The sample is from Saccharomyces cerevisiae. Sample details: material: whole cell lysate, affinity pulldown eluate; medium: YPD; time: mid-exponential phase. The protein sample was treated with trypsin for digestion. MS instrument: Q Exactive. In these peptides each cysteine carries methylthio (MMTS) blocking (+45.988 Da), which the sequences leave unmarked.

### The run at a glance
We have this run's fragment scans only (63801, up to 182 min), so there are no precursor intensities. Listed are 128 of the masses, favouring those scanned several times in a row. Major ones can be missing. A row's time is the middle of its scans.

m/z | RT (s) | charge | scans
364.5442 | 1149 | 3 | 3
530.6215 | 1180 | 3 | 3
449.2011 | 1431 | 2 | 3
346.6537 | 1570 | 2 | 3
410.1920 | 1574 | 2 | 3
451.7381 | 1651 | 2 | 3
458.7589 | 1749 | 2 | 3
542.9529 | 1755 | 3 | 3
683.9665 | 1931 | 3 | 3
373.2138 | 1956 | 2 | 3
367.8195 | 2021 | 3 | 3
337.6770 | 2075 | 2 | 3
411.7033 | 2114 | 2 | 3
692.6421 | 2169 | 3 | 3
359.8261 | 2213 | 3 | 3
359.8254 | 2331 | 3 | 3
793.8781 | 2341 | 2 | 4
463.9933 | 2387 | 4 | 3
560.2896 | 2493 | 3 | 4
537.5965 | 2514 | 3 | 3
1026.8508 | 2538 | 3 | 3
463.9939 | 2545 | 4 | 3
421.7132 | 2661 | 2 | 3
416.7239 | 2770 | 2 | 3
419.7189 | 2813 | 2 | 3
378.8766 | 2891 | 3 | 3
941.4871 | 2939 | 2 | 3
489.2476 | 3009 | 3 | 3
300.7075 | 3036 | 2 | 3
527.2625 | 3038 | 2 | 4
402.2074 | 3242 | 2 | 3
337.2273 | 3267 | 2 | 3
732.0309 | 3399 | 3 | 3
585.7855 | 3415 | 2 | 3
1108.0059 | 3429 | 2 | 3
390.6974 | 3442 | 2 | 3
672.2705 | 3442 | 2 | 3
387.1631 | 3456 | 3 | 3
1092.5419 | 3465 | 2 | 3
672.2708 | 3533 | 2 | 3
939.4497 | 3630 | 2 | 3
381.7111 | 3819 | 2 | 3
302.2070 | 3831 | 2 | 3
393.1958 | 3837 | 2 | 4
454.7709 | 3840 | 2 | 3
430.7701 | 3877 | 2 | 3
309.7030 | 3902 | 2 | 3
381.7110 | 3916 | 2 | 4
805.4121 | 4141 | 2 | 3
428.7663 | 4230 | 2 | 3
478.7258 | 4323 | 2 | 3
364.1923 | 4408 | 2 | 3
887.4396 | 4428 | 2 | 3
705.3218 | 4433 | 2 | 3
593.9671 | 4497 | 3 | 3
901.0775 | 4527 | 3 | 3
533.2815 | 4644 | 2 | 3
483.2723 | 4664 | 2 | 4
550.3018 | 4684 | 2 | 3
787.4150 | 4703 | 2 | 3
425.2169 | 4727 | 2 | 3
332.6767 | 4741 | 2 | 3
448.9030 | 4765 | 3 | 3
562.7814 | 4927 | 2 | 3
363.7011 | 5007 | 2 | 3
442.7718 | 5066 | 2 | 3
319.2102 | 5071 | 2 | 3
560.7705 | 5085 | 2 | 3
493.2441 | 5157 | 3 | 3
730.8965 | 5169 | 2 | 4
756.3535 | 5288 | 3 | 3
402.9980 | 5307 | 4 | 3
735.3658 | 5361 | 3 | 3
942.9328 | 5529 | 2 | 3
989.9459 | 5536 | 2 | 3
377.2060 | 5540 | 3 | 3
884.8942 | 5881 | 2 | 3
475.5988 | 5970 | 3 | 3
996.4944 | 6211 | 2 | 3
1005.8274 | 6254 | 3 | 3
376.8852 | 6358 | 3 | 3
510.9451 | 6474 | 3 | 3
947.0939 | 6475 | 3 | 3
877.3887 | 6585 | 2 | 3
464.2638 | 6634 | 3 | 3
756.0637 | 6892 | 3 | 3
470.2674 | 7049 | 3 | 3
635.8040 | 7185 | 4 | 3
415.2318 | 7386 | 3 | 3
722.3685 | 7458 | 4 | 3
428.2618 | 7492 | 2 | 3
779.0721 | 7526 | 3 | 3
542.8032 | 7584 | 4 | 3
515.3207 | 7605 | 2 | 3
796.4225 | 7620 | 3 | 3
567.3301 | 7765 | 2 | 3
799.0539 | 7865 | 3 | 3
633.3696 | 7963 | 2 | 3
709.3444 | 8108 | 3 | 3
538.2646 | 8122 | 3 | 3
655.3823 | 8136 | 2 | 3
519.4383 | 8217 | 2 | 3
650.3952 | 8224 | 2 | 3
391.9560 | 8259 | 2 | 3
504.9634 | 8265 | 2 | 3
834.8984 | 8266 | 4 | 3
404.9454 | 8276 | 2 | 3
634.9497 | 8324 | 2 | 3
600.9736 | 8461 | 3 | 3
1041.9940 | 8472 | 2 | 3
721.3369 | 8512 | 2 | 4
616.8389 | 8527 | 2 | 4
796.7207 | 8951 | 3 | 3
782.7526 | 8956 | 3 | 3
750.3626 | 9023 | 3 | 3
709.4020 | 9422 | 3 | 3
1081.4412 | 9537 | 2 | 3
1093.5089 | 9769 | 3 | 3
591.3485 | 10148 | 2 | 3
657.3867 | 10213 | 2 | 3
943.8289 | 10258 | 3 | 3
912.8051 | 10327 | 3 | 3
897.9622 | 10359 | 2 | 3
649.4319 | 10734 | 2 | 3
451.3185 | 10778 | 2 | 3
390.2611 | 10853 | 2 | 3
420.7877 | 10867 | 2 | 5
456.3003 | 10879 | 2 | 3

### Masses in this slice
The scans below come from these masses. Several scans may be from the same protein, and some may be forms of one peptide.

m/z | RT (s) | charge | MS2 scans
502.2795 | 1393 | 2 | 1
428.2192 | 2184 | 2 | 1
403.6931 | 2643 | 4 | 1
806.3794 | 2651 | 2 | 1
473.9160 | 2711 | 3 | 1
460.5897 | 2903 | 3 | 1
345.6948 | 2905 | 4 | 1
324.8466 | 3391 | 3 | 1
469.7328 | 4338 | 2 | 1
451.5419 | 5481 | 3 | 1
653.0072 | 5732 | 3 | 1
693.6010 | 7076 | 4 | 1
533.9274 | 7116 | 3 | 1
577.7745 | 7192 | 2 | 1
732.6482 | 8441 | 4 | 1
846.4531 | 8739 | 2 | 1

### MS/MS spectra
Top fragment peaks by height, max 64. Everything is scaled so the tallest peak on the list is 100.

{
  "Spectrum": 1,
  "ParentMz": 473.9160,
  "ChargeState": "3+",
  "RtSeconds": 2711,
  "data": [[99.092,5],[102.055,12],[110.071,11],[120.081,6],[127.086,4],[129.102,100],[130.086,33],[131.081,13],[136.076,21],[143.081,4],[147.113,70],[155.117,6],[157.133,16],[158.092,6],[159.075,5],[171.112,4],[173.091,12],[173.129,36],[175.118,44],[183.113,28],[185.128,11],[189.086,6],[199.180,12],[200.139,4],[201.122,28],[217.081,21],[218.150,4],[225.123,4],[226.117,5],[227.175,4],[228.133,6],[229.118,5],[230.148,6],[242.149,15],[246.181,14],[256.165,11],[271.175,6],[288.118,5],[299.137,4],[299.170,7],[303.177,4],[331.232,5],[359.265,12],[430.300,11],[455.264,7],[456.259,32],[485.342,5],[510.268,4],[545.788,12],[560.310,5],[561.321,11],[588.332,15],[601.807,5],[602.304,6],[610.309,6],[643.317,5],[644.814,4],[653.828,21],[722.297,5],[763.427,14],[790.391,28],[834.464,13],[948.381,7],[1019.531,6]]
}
Top hit: LSEATKNDSDLVK
P(correct): 0.99
Source protein: Ceramide synthase LAC1 (LAC1, P28496)
Interpreted peaks:
- imm. E, 102.055
- y1-H2O, 129.102
- y1-NH3, 130.086
- y1, 147.113
- a2, 173.129
- b2-H2O, 183.113
- b2, 201.122
- y2, 246.181
- int(SEA), 288.118
- y3, 359.265
- y9 2+, 510.268
- y10 2+, 545.788
- y5, 561.321
- y11 2+, 610.309
- y12-H2O 2+, 644.814
- y12 2+, 653.828
- y7, 790.391
- y9, 1019.531

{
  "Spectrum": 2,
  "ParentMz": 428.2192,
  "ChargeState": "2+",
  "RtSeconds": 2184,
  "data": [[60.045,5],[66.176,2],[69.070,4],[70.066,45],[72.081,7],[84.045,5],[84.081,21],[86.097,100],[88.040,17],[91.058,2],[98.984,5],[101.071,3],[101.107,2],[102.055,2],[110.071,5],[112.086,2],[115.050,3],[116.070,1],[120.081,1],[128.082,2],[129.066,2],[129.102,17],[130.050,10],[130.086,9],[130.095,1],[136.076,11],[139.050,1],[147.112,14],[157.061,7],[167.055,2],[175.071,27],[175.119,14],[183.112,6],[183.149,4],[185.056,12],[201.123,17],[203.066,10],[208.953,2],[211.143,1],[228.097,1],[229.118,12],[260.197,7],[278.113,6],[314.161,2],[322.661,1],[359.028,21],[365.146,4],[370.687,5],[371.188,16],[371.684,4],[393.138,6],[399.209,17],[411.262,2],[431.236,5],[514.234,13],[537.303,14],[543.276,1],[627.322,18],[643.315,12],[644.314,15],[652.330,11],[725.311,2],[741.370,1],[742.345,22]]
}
Top hit: IDLDSHR
P(correct): 0.98
Source protein: Valine/tyrosine/tryptophan amino-acid permease 1 (TAT1, P38085) (or a close relative)
Interpreted peaks:
- imm. S, 60.045
- imm. L/I, 86.097
- imm. D, 88.040
- imm. H, 110.071
- imm. R-NH3, 112.086
- y1, 175.119
- a2, 201.123
- b2, 229.118
- y5 2+, 314.161
- y3, 399.209
- y4, 514.234
- y5, 627.322
- y6-NH3, 725.311
- y6, 742.345

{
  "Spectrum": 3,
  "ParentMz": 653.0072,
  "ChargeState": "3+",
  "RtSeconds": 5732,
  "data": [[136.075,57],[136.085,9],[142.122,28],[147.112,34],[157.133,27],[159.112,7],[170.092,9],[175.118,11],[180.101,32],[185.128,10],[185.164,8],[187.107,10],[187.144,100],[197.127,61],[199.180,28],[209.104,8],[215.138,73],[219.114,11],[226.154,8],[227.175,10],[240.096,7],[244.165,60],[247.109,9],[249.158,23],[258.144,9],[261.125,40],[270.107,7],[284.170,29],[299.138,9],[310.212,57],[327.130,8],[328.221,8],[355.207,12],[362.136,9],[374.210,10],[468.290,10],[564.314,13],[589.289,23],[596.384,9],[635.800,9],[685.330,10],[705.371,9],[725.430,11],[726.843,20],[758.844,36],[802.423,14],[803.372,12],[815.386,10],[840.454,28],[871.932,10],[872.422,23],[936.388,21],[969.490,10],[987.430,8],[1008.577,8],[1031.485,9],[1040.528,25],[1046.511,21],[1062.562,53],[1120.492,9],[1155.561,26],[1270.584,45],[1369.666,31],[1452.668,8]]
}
Top hit: ITLLM(+15.99)VDDAEDEKLAHK
P(correct): 0.90
Source protein: Coatomer subunit alpha (COP1, P53622)
Interpreted peaks:
- y1, 147.112
- int(LA-CO), 157.133
- int(LA), 185.128
- a2, 187.144
- b2-H2O, 197.127
- int(LL-CO), 199.180
- int(AH), 209.104
- b2, 215.138
- int(M(+15.99)V-CO), 219.114
- int(LL), 227.175
- int(M(+15.99)V), 247.109
- int(EK), 258.144
- int(LM(+15.99)), 261.125
- y2, 284.170
- b3-H2O, 310.212
- b3, 328.221
- y3, 355.207
- int(M(+15.99)VD), 362.136
- int(LLM(+15.99)), 374.210
- y4, 468.290
- y5, 596.384
- y11 2+, 635.800
- y12 2+, 685.330
- y6, 725.430
- y13-CH4SO 2+, 726.843
- y13 2+, 758.844
- y14 2+, 815.386
- y7, 840.454
- y15 2+, 871.932
- y8, 969.490
- y9, 1040.528
- y10, 1155.561
- y11, 1270.584
- y12, 1369.666

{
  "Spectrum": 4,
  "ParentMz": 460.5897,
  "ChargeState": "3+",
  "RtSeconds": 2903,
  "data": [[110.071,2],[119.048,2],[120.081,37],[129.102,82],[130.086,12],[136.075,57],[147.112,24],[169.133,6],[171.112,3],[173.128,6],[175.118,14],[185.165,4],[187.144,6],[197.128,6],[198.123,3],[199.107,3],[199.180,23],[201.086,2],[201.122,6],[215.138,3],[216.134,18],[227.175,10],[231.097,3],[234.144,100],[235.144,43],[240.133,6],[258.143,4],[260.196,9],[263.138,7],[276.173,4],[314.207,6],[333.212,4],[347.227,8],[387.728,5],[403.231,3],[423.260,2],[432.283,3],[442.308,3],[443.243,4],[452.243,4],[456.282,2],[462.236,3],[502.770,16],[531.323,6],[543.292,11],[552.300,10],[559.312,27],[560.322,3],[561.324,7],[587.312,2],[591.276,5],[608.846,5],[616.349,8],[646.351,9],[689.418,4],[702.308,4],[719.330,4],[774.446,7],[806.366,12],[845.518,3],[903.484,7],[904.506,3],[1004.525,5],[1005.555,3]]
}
Top hit: YVITEKDKIDR
P(correct): 0.99
Source protein: Coatomer subunit alpha (COP1, P53622)
Interpreted peaks:
- imm. Y, 136.075
- y1, 175.118
- a2, 235.144
- b2, 263.138
- int(VIT), 314.207
- y6 2+, 387.728
- y3, 403.231
- y7-H2O 2+, 443.243
- y7 2+, 452.243
- y8 2+, 502.770
- y4, 531.323
- y9 2+, 559.312
- y10 2+, 608.846
- y5, 646.351
- y6, 774.446
- y7, 903.484
- y8, 1004.525

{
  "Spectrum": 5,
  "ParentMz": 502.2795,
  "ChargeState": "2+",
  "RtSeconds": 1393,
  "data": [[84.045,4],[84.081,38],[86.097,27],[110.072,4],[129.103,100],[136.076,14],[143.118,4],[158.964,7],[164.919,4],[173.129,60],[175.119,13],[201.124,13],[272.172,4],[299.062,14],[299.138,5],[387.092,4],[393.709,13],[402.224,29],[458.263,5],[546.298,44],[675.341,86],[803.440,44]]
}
Top hit: SLKEGNTVR
P(correct): 0.99
Source protein: Coatomer subunit alpha (COP1, P53622)
Interpreted peaks:
- imm. E-H2O, 84.045
- imm. K-NH3, 84.081
- imm. L/I, 86.097
- a2, 173.129
- y1, 175.119
- b2, 201.124
- y7-NH3 2+, 393.709
- y7 2+, 402.224
- b4, 458.263
- y5, 546.298
- y6, 675.341
- y7, 803.440

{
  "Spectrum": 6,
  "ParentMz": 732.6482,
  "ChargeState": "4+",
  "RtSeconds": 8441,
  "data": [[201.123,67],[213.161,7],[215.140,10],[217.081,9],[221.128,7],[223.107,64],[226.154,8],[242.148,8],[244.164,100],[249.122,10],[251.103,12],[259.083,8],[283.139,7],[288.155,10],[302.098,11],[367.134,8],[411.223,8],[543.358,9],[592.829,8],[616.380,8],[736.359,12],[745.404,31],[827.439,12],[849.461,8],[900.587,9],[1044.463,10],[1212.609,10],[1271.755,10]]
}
Top hit: SISYNPSQHSVLVNEAN(+0.98)GKFALVILPK at M+1
P(correct): 0.45
Other candidates: SISYN(+0.98)PSQHSVLVNEANGKFALVILPK at M+1 [0.05]
Source protein: Coatomer subunit alpha (COP1, P53622), if the peptide is right
Interpreted peaks, taking the likeliest candidate:
- b2, 201.123
- int(VL), 213.161
- int(SY-CO), 223.107
- y2-H2O, 226.154
- y2, 244.164
- int(SY), 251.103
- b3, 288.155
- y10 2+, 543.358
- y8, 900.587
- y12, 1271.755

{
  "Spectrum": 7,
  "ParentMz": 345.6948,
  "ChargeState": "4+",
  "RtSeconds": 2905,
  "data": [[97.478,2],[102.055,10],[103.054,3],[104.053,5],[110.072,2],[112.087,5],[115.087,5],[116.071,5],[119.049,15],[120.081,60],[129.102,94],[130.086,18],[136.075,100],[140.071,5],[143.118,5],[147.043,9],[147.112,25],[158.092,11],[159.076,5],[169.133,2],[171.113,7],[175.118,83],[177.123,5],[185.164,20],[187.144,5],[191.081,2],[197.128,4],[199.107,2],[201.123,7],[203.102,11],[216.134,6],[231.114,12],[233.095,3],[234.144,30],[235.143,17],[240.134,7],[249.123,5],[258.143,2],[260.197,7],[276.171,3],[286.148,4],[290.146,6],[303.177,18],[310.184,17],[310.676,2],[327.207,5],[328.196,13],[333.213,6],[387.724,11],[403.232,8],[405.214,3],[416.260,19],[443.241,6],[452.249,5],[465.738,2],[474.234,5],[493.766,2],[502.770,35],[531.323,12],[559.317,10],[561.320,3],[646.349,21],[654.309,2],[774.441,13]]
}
Same neutral mass as scan 4, at another charge and at about the same time. Recurring here: scan 4's y3, y4, y5, y6, y6 2+, y7 2+, y8 2+ and y9 2+.
Top hit: YVITEKDKIDR
P(correct): 0.99
Source protein: Coatomer subunit alpha (COP1, P53622)
Interpreted peaks:
- imm. E, 102.055
- imm. R-NH3, 112.087
- imm. Y, 136.075
- y1-NH3, 158.092
- y1, 175.118
- a2, 235.143
- y2, 290.146
- y6 2+, 387.724
- y3, 403.232
- y7-H2O 2+, 443.241
- y7 2+, 452.249
- y8-H2O 2+, 493.766
- y8 2+, 502.770
- y4, 531.323
- y9 2+, 559.317
- y5, 646.349
- y6, 774.441

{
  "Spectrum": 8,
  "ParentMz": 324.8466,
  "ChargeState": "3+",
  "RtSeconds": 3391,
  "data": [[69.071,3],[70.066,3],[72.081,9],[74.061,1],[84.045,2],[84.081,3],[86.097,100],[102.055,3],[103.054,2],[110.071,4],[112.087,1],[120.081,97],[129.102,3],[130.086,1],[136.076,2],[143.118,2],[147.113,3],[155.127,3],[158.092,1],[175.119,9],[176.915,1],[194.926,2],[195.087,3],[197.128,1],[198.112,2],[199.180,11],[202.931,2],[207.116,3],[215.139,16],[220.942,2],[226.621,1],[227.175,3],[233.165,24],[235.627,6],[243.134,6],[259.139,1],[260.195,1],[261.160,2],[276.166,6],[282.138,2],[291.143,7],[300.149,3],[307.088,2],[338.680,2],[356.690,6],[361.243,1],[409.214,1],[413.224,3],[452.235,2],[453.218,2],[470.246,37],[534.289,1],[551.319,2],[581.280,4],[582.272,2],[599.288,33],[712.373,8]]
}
Top hit: FILEGHTR
P(correct): 0.99
Source protein: Coatomer subunit alpha (COP1, P53622)
Interpreted peaks:
- imm. T, 74.061
- imm. E-H2O, 84.045
- imm. L/I, 86.097
- imm. E, 102.055
- imm. H, 110.071
- imm. R-NH3, 112.087
- imm. F, 120.081
- y1-NH3, 158.092
- y1, 175.119
- int(GH), 195.087
- y3-H2O 2+, 198.112
- int(IL-CO), 199.180
- y3 2+, 207.116
- int(LE-CO), 215.139
- y4-H2O 2+, 226.621
- int(IL), 227.175
- a2, 233.165
- y4 2+, 235.627
- int(LE), 243.134
- y2-NH3, 259.139
- b2, 261.160
- y2, 276.166
- y5-H2O 2+, 291.143
- y5 2+, 300.149
- y6 2+, 356.690
- y3, 413.224
- y4-H2O, 452.235
- y4-NH3, 453.218
- y4, 470.246
- y5-H2O, 581.280
- y5, 599.288
- y6, 712.373

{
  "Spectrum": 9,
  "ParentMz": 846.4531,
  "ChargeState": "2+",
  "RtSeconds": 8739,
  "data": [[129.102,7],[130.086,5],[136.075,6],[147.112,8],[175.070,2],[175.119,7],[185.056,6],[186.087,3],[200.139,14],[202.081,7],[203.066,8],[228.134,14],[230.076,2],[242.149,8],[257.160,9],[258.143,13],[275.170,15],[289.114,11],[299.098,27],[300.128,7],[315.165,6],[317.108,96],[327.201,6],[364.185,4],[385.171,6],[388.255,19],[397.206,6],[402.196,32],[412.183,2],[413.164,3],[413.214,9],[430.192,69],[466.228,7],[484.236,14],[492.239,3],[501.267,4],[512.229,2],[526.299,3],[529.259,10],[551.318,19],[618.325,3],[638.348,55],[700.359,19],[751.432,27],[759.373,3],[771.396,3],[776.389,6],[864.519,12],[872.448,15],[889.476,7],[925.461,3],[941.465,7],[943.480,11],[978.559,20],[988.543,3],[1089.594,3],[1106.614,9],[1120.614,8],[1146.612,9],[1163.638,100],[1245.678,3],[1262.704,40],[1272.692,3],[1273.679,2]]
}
Top hit: DSNLVGQNIISYLQK
P(correct): 0.99
Source protein: Coatomer subunit alpha (COP1, P53622)
Interpreted peaks:
- y1-H2O, 129.102
- y1-NH3, 130.086
- imm. Y, 136.075
- y1, 147.112
- a2, 175.070
- b2-H2O, 185.056
- int(GQ), 186.087
- int(NL-CO), 200.139
- int(SN), 202.081
- b2, 203.066
- int(NL), 228.134
- int(LQ), 242.149
- y2-H2O, 257.160
- y2-NH3, 258.143
- y2, 275.170
- a3, 289.114
- b3-H2O, 299.098
- int(GQN), 300.128
- int(SNL), 315.165
- b3, 317.108
- int(NLV), 327.201
- int(ISY), 364.185
- y3, 388.255
- a4, 402.196
- b4-H2O, 412.183
- b4-NH3, 413.164
- int(GQNI), 413.214
- b4, 430.192
- a5, 501.267
- b5-NH3, 512.229
- b5, 529.259
- y4, 551.318
- y5, 638.348
- y6, 751.432
- y7, 864.519
- b9, 941.465
- y8, 978.559
- y9-NH3, 1089.594
- y9, 1106.614
- y10-NH3, 1146.612
- y10, 1163.638
- y11-NH3, 1245.678
- y11, 1262.704

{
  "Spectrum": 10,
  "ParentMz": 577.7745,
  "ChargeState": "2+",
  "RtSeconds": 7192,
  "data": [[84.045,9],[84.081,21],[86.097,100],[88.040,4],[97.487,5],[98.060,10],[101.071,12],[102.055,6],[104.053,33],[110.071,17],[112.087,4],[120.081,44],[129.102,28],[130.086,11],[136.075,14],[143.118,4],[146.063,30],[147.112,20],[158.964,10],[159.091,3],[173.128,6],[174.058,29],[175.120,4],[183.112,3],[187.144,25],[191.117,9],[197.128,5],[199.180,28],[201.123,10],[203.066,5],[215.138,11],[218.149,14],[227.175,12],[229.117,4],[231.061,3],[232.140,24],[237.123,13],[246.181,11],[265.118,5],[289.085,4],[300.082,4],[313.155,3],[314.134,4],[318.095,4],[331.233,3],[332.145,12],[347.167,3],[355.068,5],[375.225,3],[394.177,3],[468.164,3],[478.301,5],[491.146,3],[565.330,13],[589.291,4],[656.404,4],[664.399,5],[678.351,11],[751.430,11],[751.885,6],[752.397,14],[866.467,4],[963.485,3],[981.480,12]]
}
Top hit: (+42.01)-MDDSVSFIAK
P(correct): 0.99
Source protein: Valine/tyrosine/tryptophan amino-acid permease 1 (TAT1, P38085)
Interpreted peaks:
- imm. K-NH3, 84.081
- imm. L/I, 86.097
- imm. D, 88.040
- imm. M, 104.053
- imm. F, 120.081
- y1-H2O, 129.102
- y1-NH3, 130.086
- a1, 146.063
- y1, 147.112
- b1, 174.058
- y2-NH3, 201.123
- int(DS), 203.066
- y2, 218.149
- int(DD), 231.061
- b2, 289.085
- y3, 331.233
- y4, 478.301
- b4, 491.146
- y5, 565.330
- y6, 664.399
- y7, 751.430
- y8, 866.467
- y9-H2O, 963.485
- y9, 981.480

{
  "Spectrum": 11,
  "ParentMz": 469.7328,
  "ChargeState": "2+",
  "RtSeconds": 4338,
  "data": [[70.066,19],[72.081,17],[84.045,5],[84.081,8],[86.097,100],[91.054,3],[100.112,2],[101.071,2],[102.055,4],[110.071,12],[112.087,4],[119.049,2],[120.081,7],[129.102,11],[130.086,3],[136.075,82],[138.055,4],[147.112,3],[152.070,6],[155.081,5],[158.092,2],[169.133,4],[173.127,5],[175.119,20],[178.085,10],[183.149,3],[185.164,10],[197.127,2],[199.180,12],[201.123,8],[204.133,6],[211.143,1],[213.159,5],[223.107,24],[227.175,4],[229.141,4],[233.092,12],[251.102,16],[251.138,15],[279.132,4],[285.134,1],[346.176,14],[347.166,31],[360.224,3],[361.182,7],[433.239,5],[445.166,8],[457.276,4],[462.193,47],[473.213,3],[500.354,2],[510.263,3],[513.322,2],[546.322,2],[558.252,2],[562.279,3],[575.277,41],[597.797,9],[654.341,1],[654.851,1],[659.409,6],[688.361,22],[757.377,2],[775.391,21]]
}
Top hit: YSLLN(+0.98)GDR
P(correct): 0.99
Source protein: Coatomer subunit alpha (COP1, P53622)
Interpreted peaks:
- imm. L/I, 86.097
- imm. R-NH3, 112.087
- imm. Y, 136.075
- y1-NH3, 158.092
- int(SL-CO), 173.127
- y1, 175.119
- int(LL-CO), 199.180
- int(SL), 201.123
- a2, 223.107
- int(LL), 227.175
- b2-H2O, 233.092
- b2, 251.102
- b3-H2O, 346.176
- y3, 347.166
- y4-NH3, 445.166
- y4, 462.193
- y5-NH3, 558.252
- y5, 575.277
- y6, 688.361
- y7-H2O, 757.377
- y7, 775.391

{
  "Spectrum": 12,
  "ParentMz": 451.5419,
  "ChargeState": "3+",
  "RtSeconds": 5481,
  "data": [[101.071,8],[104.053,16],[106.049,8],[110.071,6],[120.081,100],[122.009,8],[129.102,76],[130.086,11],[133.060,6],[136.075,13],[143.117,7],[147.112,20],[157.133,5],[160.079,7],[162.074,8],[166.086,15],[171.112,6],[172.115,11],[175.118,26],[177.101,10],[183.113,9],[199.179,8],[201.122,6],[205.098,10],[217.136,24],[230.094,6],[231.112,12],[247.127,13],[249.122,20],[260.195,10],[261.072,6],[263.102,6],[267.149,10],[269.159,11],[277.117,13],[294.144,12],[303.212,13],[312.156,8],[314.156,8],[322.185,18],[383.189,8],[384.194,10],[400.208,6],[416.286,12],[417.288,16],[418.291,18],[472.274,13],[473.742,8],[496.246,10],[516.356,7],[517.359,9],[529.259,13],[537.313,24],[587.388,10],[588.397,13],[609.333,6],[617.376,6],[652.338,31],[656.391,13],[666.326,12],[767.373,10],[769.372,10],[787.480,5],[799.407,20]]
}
Top hit: CKEFFDSFKR
P(correct): 0.98
Source protein: Valine/tyrosine/tryptophan amino-acid permease 1 (TAT1, P38085)
Interpreted peaks:
- imm. F, 120.081
- a1, 122.009
- y1, 175.118
- b2-NH3, 261.072
- y4 2+, 269.159
- y2, 303.212
- y6 2+, 400.208
- y7 2+, 473.742
- y8-H2O 2+, 529.259
- y4, 537.313
- y5, 652.338
- y6, 799.407

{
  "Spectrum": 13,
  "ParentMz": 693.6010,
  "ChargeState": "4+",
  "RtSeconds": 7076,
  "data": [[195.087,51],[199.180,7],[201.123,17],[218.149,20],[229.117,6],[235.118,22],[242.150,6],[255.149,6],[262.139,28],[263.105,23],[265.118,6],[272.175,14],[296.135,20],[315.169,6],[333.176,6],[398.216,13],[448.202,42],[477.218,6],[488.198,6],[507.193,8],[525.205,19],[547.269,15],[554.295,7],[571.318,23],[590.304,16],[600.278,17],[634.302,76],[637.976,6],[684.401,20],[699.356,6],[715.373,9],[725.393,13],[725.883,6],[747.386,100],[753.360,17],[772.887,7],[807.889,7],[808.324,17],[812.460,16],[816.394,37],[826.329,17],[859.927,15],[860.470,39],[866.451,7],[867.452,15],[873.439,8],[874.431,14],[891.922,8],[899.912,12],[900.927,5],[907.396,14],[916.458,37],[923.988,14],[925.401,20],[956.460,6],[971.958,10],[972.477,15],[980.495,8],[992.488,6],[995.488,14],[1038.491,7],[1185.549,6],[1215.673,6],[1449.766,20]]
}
Top hit: GHTNN(+0.98)VDSVIFHPHQNLIISVGEDK
P(correct): 0.55
Other candidates: GHTN(+0.98)NVDSVIFHPHQNLIISVGEDK [0.40]
The site of the modification is ambiguous.
Source protein: Coatomer subunit alpha (COP1, P53622)
Interpreted peaks, taking the likeliest candidate:
- b2, 195.087
- int(IS), 201.123
- int(HP), 235.118
- y2, 262.139
- b5 2+, 263.105
- b3, 296.135
- int(IFH), 398.216
- y4, 448.202
- int(PHQN), 477.218
- b5-H2O, 507.193
- b5, 525.205
- y5, 547.269
- int(PHQNL), 590.304
- b16 3+, 600.278
- y6, 634.302
- b17 3+, 637.976
- y13 2+, 725.393
- y7, 747.386
- b8-H2O, 808.324
- b8, 826.329
- y8, 860.470
- y15 2+, 867.452
- b16 2+, 899.912
- b9-H2O, 907.396
- y16 2+, 923.988
- b9, 925.401
- b17 2+, 956.460
- b10, 1038.491
- b11, 1185.549
- y13, 1449.766

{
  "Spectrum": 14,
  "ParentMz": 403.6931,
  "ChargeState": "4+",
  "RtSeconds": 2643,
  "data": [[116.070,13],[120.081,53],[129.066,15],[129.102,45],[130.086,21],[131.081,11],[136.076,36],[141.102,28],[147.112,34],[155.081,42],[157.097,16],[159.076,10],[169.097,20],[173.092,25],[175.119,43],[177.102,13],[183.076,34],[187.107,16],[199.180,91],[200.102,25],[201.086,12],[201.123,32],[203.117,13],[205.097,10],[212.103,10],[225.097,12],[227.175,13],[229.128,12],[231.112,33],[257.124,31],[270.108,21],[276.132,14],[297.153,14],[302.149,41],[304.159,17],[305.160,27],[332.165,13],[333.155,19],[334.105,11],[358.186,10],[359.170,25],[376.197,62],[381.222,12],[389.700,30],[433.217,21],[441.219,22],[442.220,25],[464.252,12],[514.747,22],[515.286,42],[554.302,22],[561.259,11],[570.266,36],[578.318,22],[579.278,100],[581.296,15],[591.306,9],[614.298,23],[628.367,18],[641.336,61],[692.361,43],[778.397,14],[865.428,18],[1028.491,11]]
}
Top hit: EASPAQYSHSLHER
P(correct): 0.99
Source protein: Valine/tyrosine/tryptophan amino-acid permease 1 (TAT1, P38085)
Interpreted peaks:
- imm. Y, 136.076
- a2, 173.092
- y1, 175.119
- b2-H2O, 183.076
- b2, 201.086
- b3-H2O, 270.108
- int(PAQ), 297.153
- y2, 304.159
- y6 2+, 389.700
- y7 2+, 433.217
- y3, 441.219
- y11 3+, 442.220
- y8 2+, 514.747
- y4, 554.302
- y9-NH3 2+, 570.266
- y10 2+, 614.298
- y5, 641.336
- y6, 778.397
- y7, 865.428
- y8, 1028.491

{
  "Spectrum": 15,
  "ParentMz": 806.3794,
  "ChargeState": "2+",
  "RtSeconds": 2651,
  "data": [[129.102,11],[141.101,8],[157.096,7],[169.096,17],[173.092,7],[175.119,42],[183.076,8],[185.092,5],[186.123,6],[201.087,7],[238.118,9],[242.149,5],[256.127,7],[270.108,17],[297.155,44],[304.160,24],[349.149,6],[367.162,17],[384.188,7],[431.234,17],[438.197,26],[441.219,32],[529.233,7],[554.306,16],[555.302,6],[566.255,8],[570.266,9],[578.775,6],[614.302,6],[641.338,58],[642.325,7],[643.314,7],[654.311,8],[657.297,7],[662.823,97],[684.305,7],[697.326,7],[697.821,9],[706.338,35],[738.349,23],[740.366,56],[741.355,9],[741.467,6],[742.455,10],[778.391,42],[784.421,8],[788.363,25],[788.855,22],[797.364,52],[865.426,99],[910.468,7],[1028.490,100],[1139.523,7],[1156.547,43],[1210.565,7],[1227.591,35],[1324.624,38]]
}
Same neutral mass as scan 14, at another charge and at about the same time. The peaks in common include scan 14's y2, y3, y4, y5, y6, y7, y8 and y10 2+.
Top hit: EASPAQYSHSLHER
P(correct): 0.99
Source protein: Valine/tyrosine/tryptophan amino-acid permease 1 (TAT1, P38085)
Interpreted peaks:
- int(PA-CO), 141.101
- int(SP-CO), 157.096
- int(PA), 169.096
- a2, 173.092
- y1, 175.119
- b2-H2O, 183.076
- int(SP), 185.092
- b2, 201.087
- int(ASP-H2O), 238.118
- int(ASP), 256.127
- b3-H2O, 270.108
- int(PAQ), 297.155
- y2, 304.160
- b4-H2O, 367.162
- int(SPAQ), 384.188
- b5-H2O, 438.197
- y3, 441.219
- y4, 554.306
- b6-H2O, 566.255
- y9-NH3 2+, 570.266
- y9 2+, 578.775
- y10 2+, 614.302
- y5, 641.338
- y11-NH3 2+, 654.311
- y11 2+, 662.823
- int(PAQYSH), 684.305
- y12-H2O 2+, 697.326
- y12-NH3 2+, 697.821
- y12 2+, 706.338
- y6, 778.391
- p-H2O 2+, 797.364
- y7, 865.426
- y8, 1028.490
- y9-NH3, 1139.523
- y9, 1156.547
- y10-NH3, 1210.565
- y10, 1227.591
- y11, 1324.624

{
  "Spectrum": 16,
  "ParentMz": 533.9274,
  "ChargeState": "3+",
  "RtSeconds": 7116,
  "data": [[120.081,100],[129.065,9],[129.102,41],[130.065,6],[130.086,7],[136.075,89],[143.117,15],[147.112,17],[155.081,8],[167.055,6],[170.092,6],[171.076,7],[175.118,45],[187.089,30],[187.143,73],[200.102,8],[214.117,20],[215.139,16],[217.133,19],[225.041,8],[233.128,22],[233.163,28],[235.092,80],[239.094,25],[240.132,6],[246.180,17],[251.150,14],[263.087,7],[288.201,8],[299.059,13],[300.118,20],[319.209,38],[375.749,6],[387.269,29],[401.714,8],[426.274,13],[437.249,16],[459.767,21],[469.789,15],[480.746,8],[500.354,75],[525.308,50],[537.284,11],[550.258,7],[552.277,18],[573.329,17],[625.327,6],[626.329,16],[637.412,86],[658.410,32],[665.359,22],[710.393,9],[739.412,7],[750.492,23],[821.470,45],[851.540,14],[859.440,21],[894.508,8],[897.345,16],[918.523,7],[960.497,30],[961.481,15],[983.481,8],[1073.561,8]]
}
Top hit: CLYTLTGHLDYVR
P(correct): 0.99
Source protein: Coatomer subunit alpha (COP1, P53622)
Interpreted peaks:
- imm. Y, 136.075
- y1, 175.118
- a2, 235.092
- b2, 263.087
- y6 2+, 401.714
- y3, 437.249
- y8 2+, 480.746
- y9 2+, 537.284
- y4, 552.277
- y5, 665.359
- y7, 859.440
- y8, 960.497
- y9, 1073.561

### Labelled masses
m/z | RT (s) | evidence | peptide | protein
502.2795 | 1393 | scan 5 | SLKEGNTVR | COP1
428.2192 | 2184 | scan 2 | IDLDSHR | TAT1 (or a close relative)
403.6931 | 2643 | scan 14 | EASPAQYSHSLHER | TAT1
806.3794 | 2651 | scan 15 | EASPAQYSHSLHER | TAT1
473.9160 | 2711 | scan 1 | LSEATKNDSDLVK | LAC1
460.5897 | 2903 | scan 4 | YVITEKDKIDR | COP1
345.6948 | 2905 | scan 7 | YVITEKDKIDR | COP1
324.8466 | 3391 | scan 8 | FILEGHTR | COP1
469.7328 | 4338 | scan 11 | YSLLN(+0.98)GDR | COP1
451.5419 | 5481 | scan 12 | CKEFFDSFKR | TAT1
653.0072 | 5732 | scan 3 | ITLLM(+15.99)VDDAEDEKLAHK | COP1
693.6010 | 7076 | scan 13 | GHTNN(+0.98)VDSVIFHPHQNLIISVGEDK (site uncertain) | COP1
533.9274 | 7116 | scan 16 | CLYTLTGHLDYVR | COP1
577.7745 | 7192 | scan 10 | (+42.01)-MDDSVSFIAK | TAT1
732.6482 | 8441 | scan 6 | SISYNPSQHSVLVNEAN(+0.98)GKFALVILPK at M+1 (only a guess) | COP1, if the peptide is right
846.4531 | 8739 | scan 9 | DSNLVGQNIISYLQK | COP1

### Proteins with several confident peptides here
- Scans 2, 10, 12, 14 and 15: 4 peptides of Valine/tyrosine/tryptophan amino-acid permease 1 (TAT1, P38085). These scans cover residues 1-24, 63-72 and 564-570 of its 619 residues. 1 of the peptides could also come from a close relative.
- Scans 3, 4, 5, 7, 8, 9, 11, 13 and 16: 8 peptides of Coatomer subunit alpha (COP1, P53622). These scans cover residues 87-99, 203-210, 251-275, 555-562, 621-635, 1020-1036, 1056-1064 and 1173-1183 of its 1201 residues. Scan 6 may belong here too.